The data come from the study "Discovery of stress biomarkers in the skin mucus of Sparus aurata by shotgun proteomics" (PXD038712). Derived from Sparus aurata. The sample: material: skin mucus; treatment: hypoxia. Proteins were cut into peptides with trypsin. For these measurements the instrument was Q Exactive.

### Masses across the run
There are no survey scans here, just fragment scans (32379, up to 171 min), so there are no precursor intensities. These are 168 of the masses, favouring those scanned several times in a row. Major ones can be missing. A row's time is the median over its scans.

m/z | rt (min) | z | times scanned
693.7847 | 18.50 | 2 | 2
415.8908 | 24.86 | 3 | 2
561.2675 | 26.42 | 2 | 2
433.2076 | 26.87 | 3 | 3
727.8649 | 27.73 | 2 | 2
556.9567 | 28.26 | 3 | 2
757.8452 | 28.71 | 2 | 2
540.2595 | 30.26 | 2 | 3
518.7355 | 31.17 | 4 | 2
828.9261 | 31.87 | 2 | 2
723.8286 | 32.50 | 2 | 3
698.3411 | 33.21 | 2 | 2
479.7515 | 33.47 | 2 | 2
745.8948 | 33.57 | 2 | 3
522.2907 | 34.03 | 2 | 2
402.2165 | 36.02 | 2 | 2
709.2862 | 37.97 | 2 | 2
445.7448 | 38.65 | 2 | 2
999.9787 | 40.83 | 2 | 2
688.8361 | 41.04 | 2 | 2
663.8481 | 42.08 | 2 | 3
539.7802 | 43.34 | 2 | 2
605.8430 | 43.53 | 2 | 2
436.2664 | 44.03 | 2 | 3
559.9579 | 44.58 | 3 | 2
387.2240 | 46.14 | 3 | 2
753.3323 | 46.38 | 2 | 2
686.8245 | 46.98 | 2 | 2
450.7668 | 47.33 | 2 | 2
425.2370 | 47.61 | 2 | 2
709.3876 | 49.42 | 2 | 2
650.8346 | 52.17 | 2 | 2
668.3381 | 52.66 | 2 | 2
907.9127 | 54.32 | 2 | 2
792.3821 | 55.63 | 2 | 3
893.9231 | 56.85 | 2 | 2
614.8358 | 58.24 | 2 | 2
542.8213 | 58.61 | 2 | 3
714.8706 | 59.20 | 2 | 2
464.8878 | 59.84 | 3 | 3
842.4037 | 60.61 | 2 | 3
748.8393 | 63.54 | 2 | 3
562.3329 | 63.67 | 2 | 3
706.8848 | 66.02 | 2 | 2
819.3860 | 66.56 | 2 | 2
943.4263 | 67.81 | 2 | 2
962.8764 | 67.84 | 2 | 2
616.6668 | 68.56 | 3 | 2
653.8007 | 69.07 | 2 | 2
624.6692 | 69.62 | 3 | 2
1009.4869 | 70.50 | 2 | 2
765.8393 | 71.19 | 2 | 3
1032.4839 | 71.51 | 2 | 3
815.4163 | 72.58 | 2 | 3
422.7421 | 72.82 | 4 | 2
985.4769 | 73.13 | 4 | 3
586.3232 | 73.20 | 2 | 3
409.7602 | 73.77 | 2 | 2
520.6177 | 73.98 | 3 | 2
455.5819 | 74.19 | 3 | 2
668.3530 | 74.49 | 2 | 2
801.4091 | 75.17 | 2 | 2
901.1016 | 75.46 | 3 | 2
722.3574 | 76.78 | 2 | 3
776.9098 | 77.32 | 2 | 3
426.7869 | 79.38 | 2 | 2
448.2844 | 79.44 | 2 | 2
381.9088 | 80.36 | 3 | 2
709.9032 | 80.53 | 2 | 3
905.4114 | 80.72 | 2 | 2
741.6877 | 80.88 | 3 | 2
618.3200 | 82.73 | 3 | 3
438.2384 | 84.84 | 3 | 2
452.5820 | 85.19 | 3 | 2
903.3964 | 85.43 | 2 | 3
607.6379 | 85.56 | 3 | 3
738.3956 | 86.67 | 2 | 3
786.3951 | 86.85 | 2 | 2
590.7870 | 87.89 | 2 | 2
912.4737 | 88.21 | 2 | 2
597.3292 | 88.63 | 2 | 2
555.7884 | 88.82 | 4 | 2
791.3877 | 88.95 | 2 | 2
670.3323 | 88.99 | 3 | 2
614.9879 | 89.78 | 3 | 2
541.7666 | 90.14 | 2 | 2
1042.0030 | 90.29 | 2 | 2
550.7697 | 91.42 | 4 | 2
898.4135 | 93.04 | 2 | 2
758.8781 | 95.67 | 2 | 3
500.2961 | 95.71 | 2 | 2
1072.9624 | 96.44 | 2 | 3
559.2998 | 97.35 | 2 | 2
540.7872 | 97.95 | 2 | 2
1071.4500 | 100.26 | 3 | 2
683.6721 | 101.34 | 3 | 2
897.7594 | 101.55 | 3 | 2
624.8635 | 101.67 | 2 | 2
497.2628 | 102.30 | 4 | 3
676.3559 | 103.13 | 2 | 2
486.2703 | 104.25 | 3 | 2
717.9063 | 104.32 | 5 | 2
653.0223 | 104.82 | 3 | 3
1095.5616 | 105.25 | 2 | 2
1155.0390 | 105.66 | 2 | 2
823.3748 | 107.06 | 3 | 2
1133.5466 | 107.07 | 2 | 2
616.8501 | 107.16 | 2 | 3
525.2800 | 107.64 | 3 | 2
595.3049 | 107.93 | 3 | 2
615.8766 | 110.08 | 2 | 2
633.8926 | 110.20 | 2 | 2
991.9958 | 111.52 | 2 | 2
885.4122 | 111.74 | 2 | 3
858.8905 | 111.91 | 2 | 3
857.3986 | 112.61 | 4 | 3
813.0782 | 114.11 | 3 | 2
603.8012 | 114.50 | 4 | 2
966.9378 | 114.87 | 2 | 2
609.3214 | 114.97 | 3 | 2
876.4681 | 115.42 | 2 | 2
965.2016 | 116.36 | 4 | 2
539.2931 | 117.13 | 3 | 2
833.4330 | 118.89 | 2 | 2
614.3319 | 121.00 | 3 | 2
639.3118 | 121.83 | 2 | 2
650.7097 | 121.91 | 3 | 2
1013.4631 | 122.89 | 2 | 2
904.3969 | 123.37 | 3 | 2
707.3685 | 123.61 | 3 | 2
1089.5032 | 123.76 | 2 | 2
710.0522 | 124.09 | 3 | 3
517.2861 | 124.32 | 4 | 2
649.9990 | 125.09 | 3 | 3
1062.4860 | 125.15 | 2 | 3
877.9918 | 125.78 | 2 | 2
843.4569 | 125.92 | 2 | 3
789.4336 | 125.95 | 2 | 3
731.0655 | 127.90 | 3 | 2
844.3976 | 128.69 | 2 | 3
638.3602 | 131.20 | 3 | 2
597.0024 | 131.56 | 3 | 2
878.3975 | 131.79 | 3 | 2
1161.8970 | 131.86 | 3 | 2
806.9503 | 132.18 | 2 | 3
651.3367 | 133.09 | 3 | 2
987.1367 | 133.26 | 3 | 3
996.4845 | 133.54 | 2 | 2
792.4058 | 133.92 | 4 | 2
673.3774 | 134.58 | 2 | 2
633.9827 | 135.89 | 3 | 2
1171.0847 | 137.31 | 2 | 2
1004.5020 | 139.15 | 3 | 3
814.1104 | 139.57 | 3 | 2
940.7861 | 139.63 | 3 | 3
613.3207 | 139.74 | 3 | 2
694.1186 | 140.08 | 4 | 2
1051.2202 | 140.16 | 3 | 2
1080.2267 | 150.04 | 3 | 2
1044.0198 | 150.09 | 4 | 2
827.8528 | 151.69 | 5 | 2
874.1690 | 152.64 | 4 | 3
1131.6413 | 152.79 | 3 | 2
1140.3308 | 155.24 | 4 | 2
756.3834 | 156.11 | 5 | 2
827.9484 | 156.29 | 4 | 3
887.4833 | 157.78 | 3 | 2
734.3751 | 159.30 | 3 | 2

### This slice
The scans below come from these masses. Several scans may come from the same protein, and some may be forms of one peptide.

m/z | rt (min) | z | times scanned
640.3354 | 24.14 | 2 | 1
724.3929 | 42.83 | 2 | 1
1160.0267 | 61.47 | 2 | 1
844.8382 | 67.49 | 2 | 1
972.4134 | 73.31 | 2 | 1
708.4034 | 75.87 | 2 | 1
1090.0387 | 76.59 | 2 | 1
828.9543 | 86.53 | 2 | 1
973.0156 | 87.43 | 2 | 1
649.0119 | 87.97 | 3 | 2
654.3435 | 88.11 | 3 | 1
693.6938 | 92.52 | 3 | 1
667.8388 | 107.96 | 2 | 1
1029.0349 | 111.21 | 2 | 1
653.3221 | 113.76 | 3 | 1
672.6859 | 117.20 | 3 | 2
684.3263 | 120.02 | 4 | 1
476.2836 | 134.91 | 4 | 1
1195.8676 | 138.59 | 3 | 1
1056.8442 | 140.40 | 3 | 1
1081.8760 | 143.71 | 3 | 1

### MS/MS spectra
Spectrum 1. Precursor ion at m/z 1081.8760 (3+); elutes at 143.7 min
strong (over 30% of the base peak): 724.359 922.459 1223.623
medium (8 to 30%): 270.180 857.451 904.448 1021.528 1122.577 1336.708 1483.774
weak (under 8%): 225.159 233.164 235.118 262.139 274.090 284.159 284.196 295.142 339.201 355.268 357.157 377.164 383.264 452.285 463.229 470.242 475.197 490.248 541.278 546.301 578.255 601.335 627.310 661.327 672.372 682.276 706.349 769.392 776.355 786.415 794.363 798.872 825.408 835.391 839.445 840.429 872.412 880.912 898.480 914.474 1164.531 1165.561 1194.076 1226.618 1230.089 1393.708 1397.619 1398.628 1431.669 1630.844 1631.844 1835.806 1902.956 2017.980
Candidates, best first:
1) VGLLSMANAGPNTN[+0.9840]GSQFFITTVPTPHLDDK | 95%
Assignments:
922.46	y8
724.36	y6
1223.62	y11
270.18	b3
1021.53	y9
1122.58	y10
1336.71	y12
857.45	b9
904.45	y8-H2O
1483.77	y13
235.12	int. PH
490.25	y4
355.27	a4
1165.56	y21++
1631.84	y14 13C
383.26	b4
578.26	int. PHLDD
1194.08	y22++
1630.84	y14
661.33	int. PTPHLD
1902.96	y17
262.14	y2
672.37	b7
840.43	b9-NH3
1226.62	b13
627.31	y5
706.35	y6-H2O
825.41	y7
914.47	b10
463.23	int. PHLD
377.16	y3
284.20	int. GLL
546.30	int. PTPHL
786.42	b8
2017.98	y18
769.39	b8-NH3
601.34	b6
295.14	int. FF
839.45	b9-H2O
452.29	b5-H2O

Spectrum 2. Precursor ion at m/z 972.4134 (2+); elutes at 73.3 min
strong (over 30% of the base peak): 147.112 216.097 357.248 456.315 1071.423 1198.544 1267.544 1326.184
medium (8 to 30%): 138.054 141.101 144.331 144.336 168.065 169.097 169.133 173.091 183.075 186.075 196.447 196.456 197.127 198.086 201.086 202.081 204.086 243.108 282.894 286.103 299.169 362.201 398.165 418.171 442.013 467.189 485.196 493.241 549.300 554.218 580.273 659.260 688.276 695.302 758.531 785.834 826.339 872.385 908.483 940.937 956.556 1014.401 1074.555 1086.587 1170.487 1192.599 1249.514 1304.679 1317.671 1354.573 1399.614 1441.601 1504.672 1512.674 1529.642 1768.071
Candidates, best first:
1) EATNSSSPVGGMMDSMSQK | 99%
Assignments:
1267.54	y12
1071.42	y10
216.10	int. TN
147.11	y1
1441.60	y14
1014.40	y9
1354.57	y13
580.27	y5
362.20	y3
485.20	b5-H2O
202.08	int. NS
695.30	y6
169.13	int. PV-CO
826.34	y7
201.09	b2
1170.49	y11
183.08	b2-H2O
197.13	int. PV
198.09	int. TN-H2O
493.24	y4
173.09	a2
659.26	b7-H2O
398.17	b4-H2O
1249.51	b13

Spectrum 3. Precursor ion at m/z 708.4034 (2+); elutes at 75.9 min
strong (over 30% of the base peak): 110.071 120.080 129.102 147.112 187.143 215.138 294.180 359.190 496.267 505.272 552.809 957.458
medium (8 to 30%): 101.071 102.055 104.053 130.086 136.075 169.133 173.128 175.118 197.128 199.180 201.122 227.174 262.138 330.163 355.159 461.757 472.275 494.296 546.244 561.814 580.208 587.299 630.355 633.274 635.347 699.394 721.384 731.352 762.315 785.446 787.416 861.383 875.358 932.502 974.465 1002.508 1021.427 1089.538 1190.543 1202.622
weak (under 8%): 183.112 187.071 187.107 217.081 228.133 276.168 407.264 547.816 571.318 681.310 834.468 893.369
Candidates, best first:
1) RVSVELTHSLFK | 99%
Assignments:
129.10	y1-H2O
110.07	immonium H
496.27	b9-H2O++
147.11	y1
505.27	b9++
120.08	immonium F
294.18	y2
552.81	b10-H2O++
130.09	y1-NH3
461.76	b8++
699.39	precursor-H2O++
561.81	b10++
785.45	b7
102.06	immonium E
635.35	b11++
630.36	y11++
494.30	y4
276.17	y2-H2O
571.32	b5
407.26	y3
Likely interfering peptide: TILSSQTVDIPDK/2 at m/z 708.88, with b2 215.14, y2 262.14, y3 359.19, y4 472.28, y5 587.30, y7 787.42, y9 1002.51, y10 1089.54, y11 1202.62

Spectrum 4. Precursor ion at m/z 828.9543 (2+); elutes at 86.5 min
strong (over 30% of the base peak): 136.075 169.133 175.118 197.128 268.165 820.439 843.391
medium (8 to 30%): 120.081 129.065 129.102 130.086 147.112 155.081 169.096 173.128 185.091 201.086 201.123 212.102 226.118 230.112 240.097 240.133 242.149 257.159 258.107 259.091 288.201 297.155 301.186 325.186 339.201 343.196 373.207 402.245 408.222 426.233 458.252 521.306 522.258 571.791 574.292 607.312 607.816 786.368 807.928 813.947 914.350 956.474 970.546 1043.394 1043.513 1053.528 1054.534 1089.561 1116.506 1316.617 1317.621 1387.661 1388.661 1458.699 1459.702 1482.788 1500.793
Candidates, best first:
1) RALMQSPQMVAAVVR | 90%
Assignments:
820.44	precursor-NH3++
175.12	y1
522.26	b9++
1482.79	b14
571.79	b10++
970.55	y9
607.82	b11++ 13C
607.31	b11++
1500.79	y14
242.15	int. VAA
1043.51	b9
257.16	y2-NH3

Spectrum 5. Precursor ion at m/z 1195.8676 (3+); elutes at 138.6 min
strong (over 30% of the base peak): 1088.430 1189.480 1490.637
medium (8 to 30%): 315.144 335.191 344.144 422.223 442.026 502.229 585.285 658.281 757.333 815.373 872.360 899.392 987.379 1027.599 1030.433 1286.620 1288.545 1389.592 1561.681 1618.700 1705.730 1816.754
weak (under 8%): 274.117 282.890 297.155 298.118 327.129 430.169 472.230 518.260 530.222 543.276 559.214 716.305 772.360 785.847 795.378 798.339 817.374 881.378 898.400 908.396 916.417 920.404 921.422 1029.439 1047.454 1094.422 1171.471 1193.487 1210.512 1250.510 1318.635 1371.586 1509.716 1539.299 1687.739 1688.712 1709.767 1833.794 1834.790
Candidates, best first:
1) VEDWQR[+0.9840]TMYGLDSGIQSGATTVTTDDGDYSTSK | 90%
Assignments:
1189.48	y11
1490.64	y14
1088.43	y10
1389.59	y13
872.36	y8
1288.55	y12
585.29	y5
757.33	y7
987.38	y9
1618.70	y16
1705.73	y17
422.22	y4
1561.68	y15
335.19	y3
658.28	b5
344.14	b3
815.37	b6
502.23	a4
1816.75	y18-NH3
899.39	b7-NH3
315.14	int. WQ
1030.43	b8-NH3
1834.79	y18 13C
1193.49	b9-NH3
908.40	y18-H2O++
798.34	b6-NH3
530.22	b4
1250.51	b10-NH3
1833.79	y18
430.17	int. DWQ
1029.44	b8-H2O
1688.71	y17-NH3
559.21	int. EDWQ
1047.45	b8
898.40	b7-H2O
1210.51	b9
1171.47	y11-H2O
916.42	b7
472.23	int. WQR[+0.9840]
1371.59	y13-H2O

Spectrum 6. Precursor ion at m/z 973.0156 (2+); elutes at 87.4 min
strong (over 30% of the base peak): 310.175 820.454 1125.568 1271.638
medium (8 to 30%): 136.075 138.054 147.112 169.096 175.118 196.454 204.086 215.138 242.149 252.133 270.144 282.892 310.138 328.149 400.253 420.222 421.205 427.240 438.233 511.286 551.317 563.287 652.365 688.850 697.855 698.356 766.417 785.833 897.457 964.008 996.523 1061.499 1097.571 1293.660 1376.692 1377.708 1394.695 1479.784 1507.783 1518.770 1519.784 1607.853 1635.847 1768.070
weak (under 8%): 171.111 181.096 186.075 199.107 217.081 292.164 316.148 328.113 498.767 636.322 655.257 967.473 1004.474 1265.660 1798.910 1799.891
Candidates, best first:
1) VNGRPLEMVEPATLQYK | 99%
Assignments:
1125.57	b10
310.18	y2
820.45	y7
147.11	y1
1635.85	b15
1507.78	b14
252.13	int. PAT-H2O
996.52	b9
421.21	y3-NH3
427.24	b4
1479.78	a14
438.23	y3
270.14	int. PAT
242.15	int. LQ
766.42	b7
511.29	int. PATLQ
1293.66	b12
964.01	precursor-H2O++
420.22	y3-H2O
551.32	y4
652.37	y5
1097.57	a10
1607.85	a15
1394.70	b13
1519.78	y13 13C
698.36	b13++ 13C
215.14	int. TL
136.08	immonium Y
1376.69	b13-H2O
169.10	int. PA
688.85	b13-H2O++
563.29	b10++
897.46	b8
697.86	b13++
1518.77	y13
1265.66	a12
1798.91	b16
292.16	y2-H2O
498.77	b9++

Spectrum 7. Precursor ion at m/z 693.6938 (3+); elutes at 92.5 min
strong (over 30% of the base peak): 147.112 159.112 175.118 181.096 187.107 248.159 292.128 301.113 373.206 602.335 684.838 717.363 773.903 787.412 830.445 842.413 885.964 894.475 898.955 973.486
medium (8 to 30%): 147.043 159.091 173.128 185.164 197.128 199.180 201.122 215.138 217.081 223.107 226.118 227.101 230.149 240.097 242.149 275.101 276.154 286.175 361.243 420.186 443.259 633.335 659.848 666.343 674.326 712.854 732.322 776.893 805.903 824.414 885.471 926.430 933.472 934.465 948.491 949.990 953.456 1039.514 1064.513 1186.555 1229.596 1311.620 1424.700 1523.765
Candidates, best first:
1) YQQLLDDLRGQSETAITK | 99%
Assignments:
292.13	b2
147.11	y1
248.16	y2
894.48	y16++
830.45	y15++
885.96	y16-NH3++
773.90	y14++
602.34	y11++
717.36	y13++
286.18	int. TAI
275.10	b2-NH3
420.19	b3
949.99	y17-NH3++
659.85	y12++
361.24	y3
230.15	y2-H2O
885.47	y16-H2O++

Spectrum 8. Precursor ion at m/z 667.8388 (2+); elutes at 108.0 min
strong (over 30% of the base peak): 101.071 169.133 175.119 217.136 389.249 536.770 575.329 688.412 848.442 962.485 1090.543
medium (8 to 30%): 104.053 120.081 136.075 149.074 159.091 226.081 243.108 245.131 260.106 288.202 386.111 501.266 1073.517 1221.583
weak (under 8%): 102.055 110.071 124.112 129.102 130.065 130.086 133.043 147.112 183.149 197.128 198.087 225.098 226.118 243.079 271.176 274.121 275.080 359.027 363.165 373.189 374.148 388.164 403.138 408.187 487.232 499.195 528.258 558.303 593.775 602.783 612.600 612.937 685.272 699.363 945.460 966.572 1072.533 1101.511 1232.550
Candidates, best first:
1) LMQNC[+57.0215]LWTLR | 99%
Assignments:
962.49	y7
217.14	a2
1090.54	y8
575.33	y4
389.25	y3
101.07	immonium Q
848.44	y6
536.77	y8-H2O++
688.41	y5
175.12	y1
104.05	immonium M
1073.52	y8-NH3
288.20	y2
245.13	b2
260.11	int. MQ
243.11	int. QN
1221.58	y9
159.09	immonium W
945.46	y7-NH3
373.19	b3
388.16	int. NC[+57.0215]L
275.08	int. NC[+57.0215]
133.04	immonium C(cam)
1072.53	y8-H2O
403.14	int. QNC[+57.0215]
602.78	y9-NH3++
487.23	b4
271.18	y2-NH3
558.30	y4-NH3
374.15	int. MQN
274.12	int. C[+57.0215]L

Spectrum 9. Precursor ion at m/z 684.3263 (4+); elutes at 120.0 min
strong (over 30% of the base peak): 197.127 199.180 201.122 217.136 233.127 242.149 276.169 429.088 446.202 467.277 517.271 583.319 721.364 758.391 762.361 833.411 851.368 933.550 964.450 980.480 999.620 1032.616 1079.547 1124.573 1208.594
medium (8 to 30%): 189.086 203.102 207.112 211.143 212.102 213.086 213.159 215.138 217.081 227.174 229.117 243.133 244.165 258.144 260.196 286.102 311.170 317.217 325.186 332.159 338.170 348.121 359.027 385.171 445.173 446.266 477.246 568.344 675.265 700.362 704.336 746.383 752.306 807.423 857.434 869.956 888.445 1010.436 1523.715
Candidates, best first:
1) FKPAYNPYTEPSMEVFSYHEGLK | 99%
Assignments:
980.48	y8
833.41	y7
762.36	y13++
721.36	b6
446.20	int. PAYN
964.45	b8-NH3
276.17	b2
1079.55	y9
1208.59	y10
583.32	y5
746.38	y6
704.34	b6-NH3
445.17	int. EPSM
332.16	int. PAY
1523.72	y13
317.22	y3
348.12	int. SME
260.20	y2

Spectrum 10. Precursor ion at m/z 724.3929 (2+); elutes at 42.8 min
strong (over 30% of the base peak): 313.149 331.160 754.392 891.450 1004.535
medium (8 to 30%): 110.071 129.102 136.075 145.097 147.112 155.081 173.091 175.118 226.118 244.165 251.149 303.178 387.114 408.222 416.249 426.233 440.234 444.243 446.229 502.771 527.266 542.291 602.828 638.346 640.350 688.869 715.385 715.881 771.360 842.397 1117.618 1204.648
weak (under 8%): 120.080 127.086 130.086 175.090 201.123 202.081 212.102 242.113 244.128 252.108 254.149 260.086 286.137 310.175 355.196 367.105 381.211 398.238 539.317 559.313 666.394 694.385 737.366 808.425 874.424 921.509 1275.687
Candidates, best first:
1) ATASILHNLSHQR | 99%
Assignments:
891.45	y7
754.39	y6
1004.54	y8
313.15	b4-H2O
331.16	b4
446.23	y7++
426.23	b5-H2O
527.27	y4
715.88	precursor-NH3++
226.12	b3-H2O
175.12	y1
110.07	immonium H
640.35	y5
502.77	y8++
638.35	y11++
173.09	b2
715.39	precursor-H2O++
155.08	b2-H2O
602.83	y10++
1117.62	y9
1204.65	y10
440.23	y3
303.18	y2
145.10	a2
251.15	int. LH
416.25	a5
444.24	b5
688.87	y12++
874.42	y7-NH3
1275.69	y11
694.39	b7
559.31	y9++
201.12	int. SI
252.11	int. HN
808.43	b8
737.37	y6-NH3
666.39	a7
921.51	b9
539.32	b6-H2O
244.13	b3

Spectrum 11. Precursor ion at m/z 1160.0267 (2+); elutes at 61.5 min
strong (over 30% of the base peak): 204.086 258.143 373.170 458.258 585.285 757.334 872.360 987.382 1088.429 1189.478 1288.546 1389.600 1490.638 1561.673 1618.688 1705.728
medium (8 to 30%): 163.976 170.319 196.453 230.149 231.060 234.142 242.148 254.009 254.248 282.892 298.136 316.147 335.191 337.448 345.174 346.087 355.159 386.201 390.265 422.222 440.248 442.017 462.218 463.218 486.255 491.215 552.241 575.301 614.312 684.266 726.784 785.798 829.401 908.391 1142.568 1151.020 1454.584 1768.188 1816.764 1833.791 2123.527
Against scan 5, the neutral mass is about 1266.54 Da lighter. Shared peaks include scan 5's y11, y12, y13, y14, y15, y16, y17 and y18.
Candidates, best first:
1) LDSGIQSGATTVTTDDGDYSTSK | 99%
Assignments:
1189.48	y11
1705.73	y17
1490.64	y14
1389.60	y13
1618.69	y16
1288.55	y12
373.17	b4
757.33	y7
585.29	y5
458.26	a5
1561.67	y15
1088.43	y10
987.38	y9
872.36	y8
258.14	int. SGI
355.16	b4-H2O
422.22	y4
1816.76	y18-NH3
1151.02	precursor-H2O++
335.19	y3
386.20	int. SGIQ
614.31	b6
486.26	b5
231.06	int. DD
345.17	a4
1833.79	y18
908.39	y18-H2O++
829.40	b9
234.14	y2
242.15	int. IQ
316.15	b3
298.14	b3-H2O

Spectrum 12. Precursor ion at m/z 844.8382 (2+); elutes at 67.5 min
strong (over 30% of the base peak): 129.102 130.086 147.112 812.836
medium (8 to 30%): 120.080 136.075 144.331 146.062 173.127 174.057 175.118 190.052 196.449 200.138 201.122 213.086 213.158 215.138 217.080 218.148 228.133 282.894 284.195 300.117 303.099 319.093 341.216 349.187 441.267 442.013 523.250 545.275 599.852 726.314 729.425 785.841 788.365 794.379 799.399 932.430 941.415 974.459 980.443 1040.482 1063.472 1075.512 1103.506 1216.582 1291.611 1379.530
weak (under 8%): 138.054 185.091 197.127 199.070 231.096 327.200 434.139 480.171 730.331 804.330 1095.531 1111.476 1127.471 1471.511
Candidates, best first:
1) [+42.0106]-MEMQM[+15.9949]GERDSSMAK | 98%
Assignments:
812.84	precursor-CH4SO++
147.11	y1
129.10	y1-H2O
130.09	y1-NH3
303.10	b2
218.15	y2
174.06	b1
980.44	y9
146.06	a1
200.14	y2-H2O
201.12	y2-NH3
1063.47	y10-CH4SO
523.25	y5
349.19	y3
794.38	y7
1471.51	b12
434.14	b3
1127.47	y10

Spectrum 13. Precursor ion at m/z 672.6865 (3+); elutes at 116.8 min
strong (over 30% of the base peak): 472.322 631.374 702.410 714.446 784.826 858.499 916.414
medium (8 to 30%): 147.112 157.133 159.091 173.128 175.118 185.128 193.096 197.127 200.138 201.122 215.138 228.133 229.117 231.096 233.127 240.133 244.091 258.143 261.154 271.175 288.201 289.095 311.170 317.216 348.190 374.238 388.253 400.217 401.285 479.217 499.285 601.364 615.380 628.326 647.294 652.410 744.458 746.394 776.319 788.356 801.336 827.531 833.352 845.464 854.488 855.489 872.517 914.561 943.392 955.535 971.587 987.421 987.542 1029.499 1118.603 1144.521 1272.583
Candidates, best first:
1) KGDVVEC[+57.0215]QIDQLGSIINK | 99%
Assignments:
631.37	y6
916.41	b8
628.33	b6
499.29	b5
261.15	y2
987.54	y9
147.11	y1
744.46	y7
374.24	y3
258.14	int. LGS
240.13	int. LGS-H2O
788.36	b7
400.22	b4
855.49	y8-NH3
1029.50	b9
1144.52	b10
1272.58	b11
872.52	y8
Likely interfering peptide: GYFEDRRPSANC[+57.0215]DPYGVTEALIR/4 at m/z 672.32, with y1 175.12, y2 288.20, y3 401.29, y4 472.32, y5 601.36, y6 702.41, y8 858.50

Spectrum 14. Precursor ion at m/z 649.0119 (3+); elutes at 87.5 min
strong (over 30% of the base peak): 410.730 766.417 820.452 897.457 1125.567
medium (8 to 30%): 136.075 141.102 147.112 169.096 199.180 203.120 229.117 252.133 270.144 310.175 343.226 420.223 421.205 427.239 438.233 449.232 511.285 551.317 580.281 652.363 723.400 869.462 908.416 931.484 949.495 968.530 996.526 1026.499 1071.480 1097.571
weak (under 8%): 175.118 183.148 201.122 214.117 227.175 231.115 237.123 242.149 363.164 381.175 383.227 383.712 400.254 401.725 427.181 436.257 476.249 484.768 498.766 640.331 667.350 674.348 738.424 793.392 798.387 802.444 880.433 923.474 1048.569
Same neutral mass as scan 6, at another charge and at about the same time. Shared peaks include that scan's b9++, b10, y1, y2, y3, y4, y5 and y7.
Candidates, best first:
1) VNGRPLEMVEPATLQYK | 99%
Assignments:
820.45	y7
897.46	b8
766.42	b7
410.73	y7++
1125.57	b10
996.53	b9
652.36	y5
723.40	y6
968.53	a9
449.23	b8++
949.50	y8
438.23	y3
270.14	int. PAT
869.46	a8
169.10	int. PA
1097.57	a10
136.08	immonium Y
511.29	int. PATLQ
551.32	y4
310.18	y2
931.48	y8-H2O
421.21	y3-NH3
147.11	y1
252.13	int. PAT-H2O
427.24	b4
141.10	int. PA-CO
203.12	int. MV-CO
229.12	int. VE
420.22	y3-H2O
383.71	b7++
738.42	a7
401.73	y7-H2O++
383.23	int. PATL
674.35	int. PATLQY
242.15	int. LQ
498.77	b9++
201.12	int. VE-CO
923.47	y16++
880.43	b8-NH3
1048.57	y9
802.44	y7-H2O
214.12	b2
231.12	int. MV

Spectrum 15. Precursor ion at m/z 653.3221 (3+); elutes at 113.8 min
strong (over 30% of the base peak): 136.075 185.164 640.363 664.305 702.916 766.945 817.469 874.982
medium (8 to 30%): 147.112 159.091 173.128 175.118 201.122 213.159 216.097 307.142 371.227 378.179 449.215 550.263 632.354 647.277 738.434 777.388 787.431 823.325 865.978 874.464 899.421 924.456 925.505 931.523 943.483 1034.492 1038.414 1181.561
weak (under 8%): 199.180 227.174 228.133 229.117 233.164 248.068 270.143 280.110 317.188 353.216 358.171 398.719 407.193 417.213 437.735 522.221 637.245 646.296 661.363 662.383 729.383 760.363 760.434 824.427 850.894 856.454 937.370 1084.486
Candidates, best first:
1) KLEPTAFSC[+57.0215]FLNTAAC[+57.0215]K | 99%
Assignments:
664.31	y6
640.36	b6
307.14	y2
777.39	y7
378.18	y3
147.11	y1
550.26	y5
449.22	y4
924.46	y8
1034.49	b9
787.43	b7
371.23	b3
647.28	y6-NH3
1181.56	b10
874.46	b8
646.30	y6-H2O
760.36	y7-NH3
856.45	b8-H2O
353.22	b3-H2O
270.14	int. PTA
1084.49	y9
417.21	int. PTAF
407.19	int. TAFS
358.17	int. NTAA
437.74	b8++

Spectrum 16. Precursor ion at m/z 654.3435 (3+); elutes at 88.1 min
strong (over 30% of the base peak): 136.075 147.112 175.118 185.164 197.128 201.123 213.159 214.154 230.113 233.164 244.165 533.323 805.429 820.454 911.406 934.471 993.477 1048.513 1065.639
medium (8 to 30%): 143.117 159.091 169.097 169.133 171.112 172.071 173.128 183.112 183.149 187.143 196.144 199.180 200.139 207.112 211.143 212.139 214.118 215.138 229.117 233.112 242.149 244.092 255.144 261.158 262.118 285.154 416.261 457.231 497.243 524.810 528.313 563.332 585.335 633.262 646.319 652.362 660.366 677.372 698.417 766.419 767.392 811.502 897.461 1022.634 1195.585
Against scan 6, the neutral mass is about 15.99 Da heavier. Recurring here: that scan's b7, y1, y5 and y7.
Candidates, best first:
1) VNGRPLEM[+15.9949]VEPATLQYK | 90%
Assignments:
820.45	y7
136.08	immonium Y
147.11	y1
457.23	b8++
214.12	b2
766.42	b7
646.32	b12-H2O++
652.36	y5

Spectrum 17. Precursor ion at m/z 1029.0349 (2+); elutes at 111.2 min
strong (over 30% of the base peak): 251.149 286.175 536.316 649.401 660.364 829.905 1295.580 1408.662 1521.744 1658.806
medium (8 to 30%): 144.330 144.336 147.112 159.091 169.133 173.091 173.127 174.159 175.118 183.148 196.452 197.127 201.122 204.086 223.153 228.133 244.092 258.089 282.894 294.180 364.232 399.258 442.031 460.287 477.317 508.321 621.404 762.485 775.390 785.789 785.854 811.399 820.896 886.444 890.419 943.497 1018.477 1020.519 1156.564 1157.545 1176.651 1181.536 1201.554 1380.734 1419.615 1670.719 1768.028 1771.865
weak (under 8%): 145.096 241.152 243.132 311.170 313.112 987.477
Candidates, best first:
1) TAIIHLINYQDDAELATR | 99%
Assignments:
1408.66	y12
1295.58	y11
536.32	b5
829.91	y14++
649.40	b6
1521.74	y13
1658.81	y14
286.18	b3
660.36	y6
251.15	int. IH
1181.54	y10
175.12	y1
173.09	b2
508.32	a5
1018.48	y9
775.39	y7
762.49	b7
364.23	int. IIH
228.13	int. IN
890.42	y8
621.40	a6
886.44	y15++
244.09	int. QD
1020.52	precursor-NH3++
820.90	y14-H2O++
399.26	b4
460.29	y4
223.15	int. IH-CO
477.32	int. IIHL
243.13	int. EL
145.10	a2

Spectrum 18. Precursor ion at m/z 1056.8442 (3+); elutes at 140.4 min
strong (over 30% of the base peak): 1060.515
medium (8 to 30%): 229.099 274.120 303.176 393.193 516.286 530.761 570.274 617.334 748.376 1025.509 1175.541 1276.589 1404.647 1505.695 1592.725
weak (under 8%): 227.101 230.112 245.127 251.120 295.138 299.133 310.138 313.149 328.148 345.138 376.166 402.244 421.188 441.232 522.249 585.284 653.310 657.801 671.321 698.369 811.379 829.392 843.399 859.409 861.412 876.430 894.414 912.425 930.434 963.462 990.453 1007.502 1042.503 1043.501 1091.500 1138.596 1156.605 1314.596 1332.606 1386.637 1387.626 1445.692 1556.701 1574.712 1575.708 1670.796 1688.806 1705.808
Candidates, best first:
1) AAMFPETLETGTTILSTQTDPSQMTNVQR | 99%
Assignments:
1060.52	y9
274.12	b3
1276.59	y11
1175.54	y10
1592.73	y14
748.38	y6
617.33	y5
303.18	y2
530.76	y9++
516.29	y4
1404.65	y12
393.19	a4
570.27	int. PETLE
1505.70	y13
1705.81	y15
421.19	b4
876.43	y7
963.46	y8
230.11	int. TQ
1332.61	b13-H2O
402.24	y3
328.15	int. PET
227.10	int. PE
310.14	int. PET-H2O
861.41	b8
1575.71	y14-NH3
313.15	int. PSQ
671.32	int. PETLET
1387.63	y12-NH3
990.45	b9
1445.69	b14-H2O
441.23	int. PETL
1042.50	y9-H2O
843.40	b8-H2O
1574.71	y14-H2O
1091.50	b10
859.41	y7-NH3
245.13	int. FP
295.14	int. PSQ-H2O
376.17	int. MFP
522.25	y9-NH3++
345.14	int. QTD
1386.64	y12-H2O

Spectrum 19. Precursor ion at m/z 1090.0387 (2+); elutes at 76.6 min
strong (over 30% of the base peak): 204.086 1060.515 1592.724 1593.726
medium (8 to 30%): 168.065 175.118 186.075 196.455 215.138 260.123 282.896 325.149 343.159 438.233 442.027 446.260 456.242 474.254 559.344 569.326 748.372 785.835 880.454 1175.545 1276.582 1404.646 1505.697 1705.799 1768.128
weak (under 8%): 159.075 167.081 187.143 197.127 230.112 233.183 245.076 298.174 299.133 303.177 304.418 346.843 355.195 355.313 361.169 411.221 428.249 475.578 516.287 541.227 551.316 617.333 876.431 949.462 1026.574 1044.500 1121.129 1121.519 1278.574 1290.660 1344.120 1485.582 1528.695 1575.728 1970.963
Compared with scan 18, this peptide measures about 989.45 Da lighter. Shared peaks include scan 18's y7, y9, y10, y11, y12, y13, y14 and y15.
Candidates, best first:
1) TGTTILSTQTDPSQMTNVQR | 99%
Assignments:
1060.52	y9
1593.73	y14 13C
1592.72	y14
456.24	b5-H2O
1705.80	y15
1276.58	y11
343.16	b4-H2O
1505.70	y13
1404.65	y12
1175.55	y10
175.12	y1
474.25	b5
446.26	a5
569.33	b6-H2O
748.37	y6
260.12	b3
215.14	int. TI
361.17	b4
303.18	y2
876.43	y7
197.13	int. TI-H2O
617.33	y5
516.29	y4
159.08	b2
230.11	int. TQ
187.14	int. TI-CO

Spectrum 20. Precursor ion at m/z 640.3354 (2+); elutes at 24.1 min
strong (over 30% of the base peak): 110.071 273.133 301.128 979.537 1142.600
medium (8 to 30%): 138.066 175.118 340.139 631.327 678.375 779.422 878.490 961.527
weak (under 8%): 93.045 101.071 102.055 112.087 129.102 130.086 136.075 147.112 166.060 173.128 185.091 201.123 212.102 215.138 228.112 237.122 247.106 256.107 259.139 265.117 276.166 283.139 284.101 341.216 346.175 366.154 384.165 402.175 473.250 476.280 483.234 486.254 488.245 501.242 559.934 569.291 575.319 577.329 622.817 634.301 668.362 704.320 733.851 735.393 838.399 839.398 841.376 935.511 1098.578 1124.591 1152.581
Candidates, best first:
1) HYTVTTTTVTR | 99%
Assignments:
110.07	immonium H
301.13	b2
979.54	y9
273.13	a2
1142.60	y10
779.42	y7
878.49	y8
631.33	precursor-H2O++
961.53	y9-H2O
175.12	y1
678.38	y6
136.08	immonium Y
402.18	b3
577.33	y5
483.23	b4-H2O
384.17	b3-H2O
265.12	int. YT
1124.59	y10-H2O
259.14	y2-NH3
476.28	y4
237.12	int. YT-CO
173.13	int. TV-CO
201.12	int. TV
501.24	b4
276.17	y2
247.11	int. YT-H2O
112.09	immonium R-NH3
473.25	a4

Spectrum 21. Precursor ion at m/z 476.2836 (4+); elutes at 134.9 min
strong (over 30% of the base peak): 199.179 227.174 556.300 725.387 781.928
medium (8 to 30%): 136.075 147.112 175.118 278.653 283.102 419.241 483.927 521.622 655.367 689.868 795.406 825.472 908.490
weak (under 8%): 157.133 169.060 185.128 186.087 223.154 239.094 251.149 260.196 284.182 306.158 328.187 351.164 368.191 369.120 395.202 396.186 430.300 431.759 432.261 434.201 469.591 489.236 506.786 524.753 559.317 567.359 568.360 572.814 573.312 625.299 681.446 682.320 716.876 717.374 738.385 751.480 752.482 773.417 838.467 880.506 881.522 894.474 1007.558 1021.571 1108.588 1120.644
Candidates, best first:
1) LIILANRGPEGLVHIMR | 99%
Assignments:
199.18	a2
725.39	y13++
781.93	y14++
227.17	b2
556.30	y4
278.65	y4++
521.62	y14+++
419.24	y3
175.12	y1
655.37	y5
689.87	y12++
483.93	y13+++
825.47	y7
306.16	y2
559.32	y15+++
773.42	y14-NH3++
1108.59	y10
328.19	y5++
717.37	y13-NH3++ 13C
716.88	y13-NH3++
251.15	int. HI
223.15	int. HI-CO
157.13	int. LA-CO
838.47	y15++
186.09	int. AN
185.13	int. LA

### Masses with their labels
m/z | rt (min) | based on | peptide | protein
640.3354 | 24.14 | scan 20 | HYTVTTTTVTR | JUP
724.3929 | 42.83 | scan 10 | ATASILHNLSHQR | JUP
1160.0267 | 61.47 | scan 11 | LDSGIQSGATTVTTDDGDYSTSK | JUP
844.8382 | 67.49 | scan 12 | [+42.0106]-MEMQM[+15.9949]GERDSSMAK | JUP
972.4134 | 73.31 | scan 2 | EATNSSSPVGGMMDSMSQK | stat5a
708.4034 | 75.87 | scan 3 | RVSVELTHSLFK | JUP
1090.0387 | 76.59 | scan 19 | TGTTILSTQTDPSQMTNVQR | JUP
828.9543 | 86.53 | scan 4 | RALMQSPQMVAAVVR | JUP
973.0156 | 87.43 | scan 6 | VNGRPLEMVEPATLQYK | RPS16
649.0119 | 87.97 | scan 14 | VNGRPLEMVEPATLQYK | RPS16
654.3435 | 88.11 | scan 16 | VNGRPLEM[+15.9949]VEPATLQYK | RPS16
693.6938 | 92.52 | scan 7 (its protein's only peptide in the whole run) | YQQLLDDLRGQSETAITK | MCM4 (rests on one peptide)
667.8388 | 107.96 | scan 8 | LMQNC[+57.0215]LWTLR | JUP
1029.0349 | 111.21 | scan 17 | TAIIHLINYQDDAELATR | JUP
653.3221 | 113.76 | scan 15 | KLEPTAFSC[+57.0215]FLNTAAC[+57.0215]K | PPID
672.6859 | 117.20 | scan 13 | KGDVVEC[+57.0215]QIDQLGSIINK | FAHD2A
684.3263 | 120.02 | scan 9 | FKPAYNPYTEPSMEVFSYHEGLK | FARSA
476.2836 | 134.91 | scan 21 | LIILANRGPEGLVHIMR | JUP
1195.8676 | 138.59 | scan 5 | VEDWQR[+0.9840]TMYGLDSGIQSGATTVTTDDGDYSTSK | JUP
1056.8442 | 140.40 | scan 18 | AAMFPETLETGTTILSTQTDPSQMTNVQR | JUP
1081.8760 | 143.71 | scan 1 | VGLLSMANAGPNTN[+0.9840]GSQFFITTVPTPHLDDK | PPID

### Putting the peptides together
- Scans 1 and 15: 2 peptides of Peptidyl-prolyl cis-trans isomerase D (PPID, A0A671VRQ6). These scans cover residues 115-145 and 267-283 of its 370 residues.
- Scans 3, 4, 5, 8, 10, 11, 12, 17, 18, 19, 20 and 21: 12 peptides of Junction plakoglobin a (JUP, A0A671TTF4). These scans cover residues 1-58, 74-102, 112-129, 164-178, 191-203, 291-307, 355-364 and 649-660 of its 724 residues.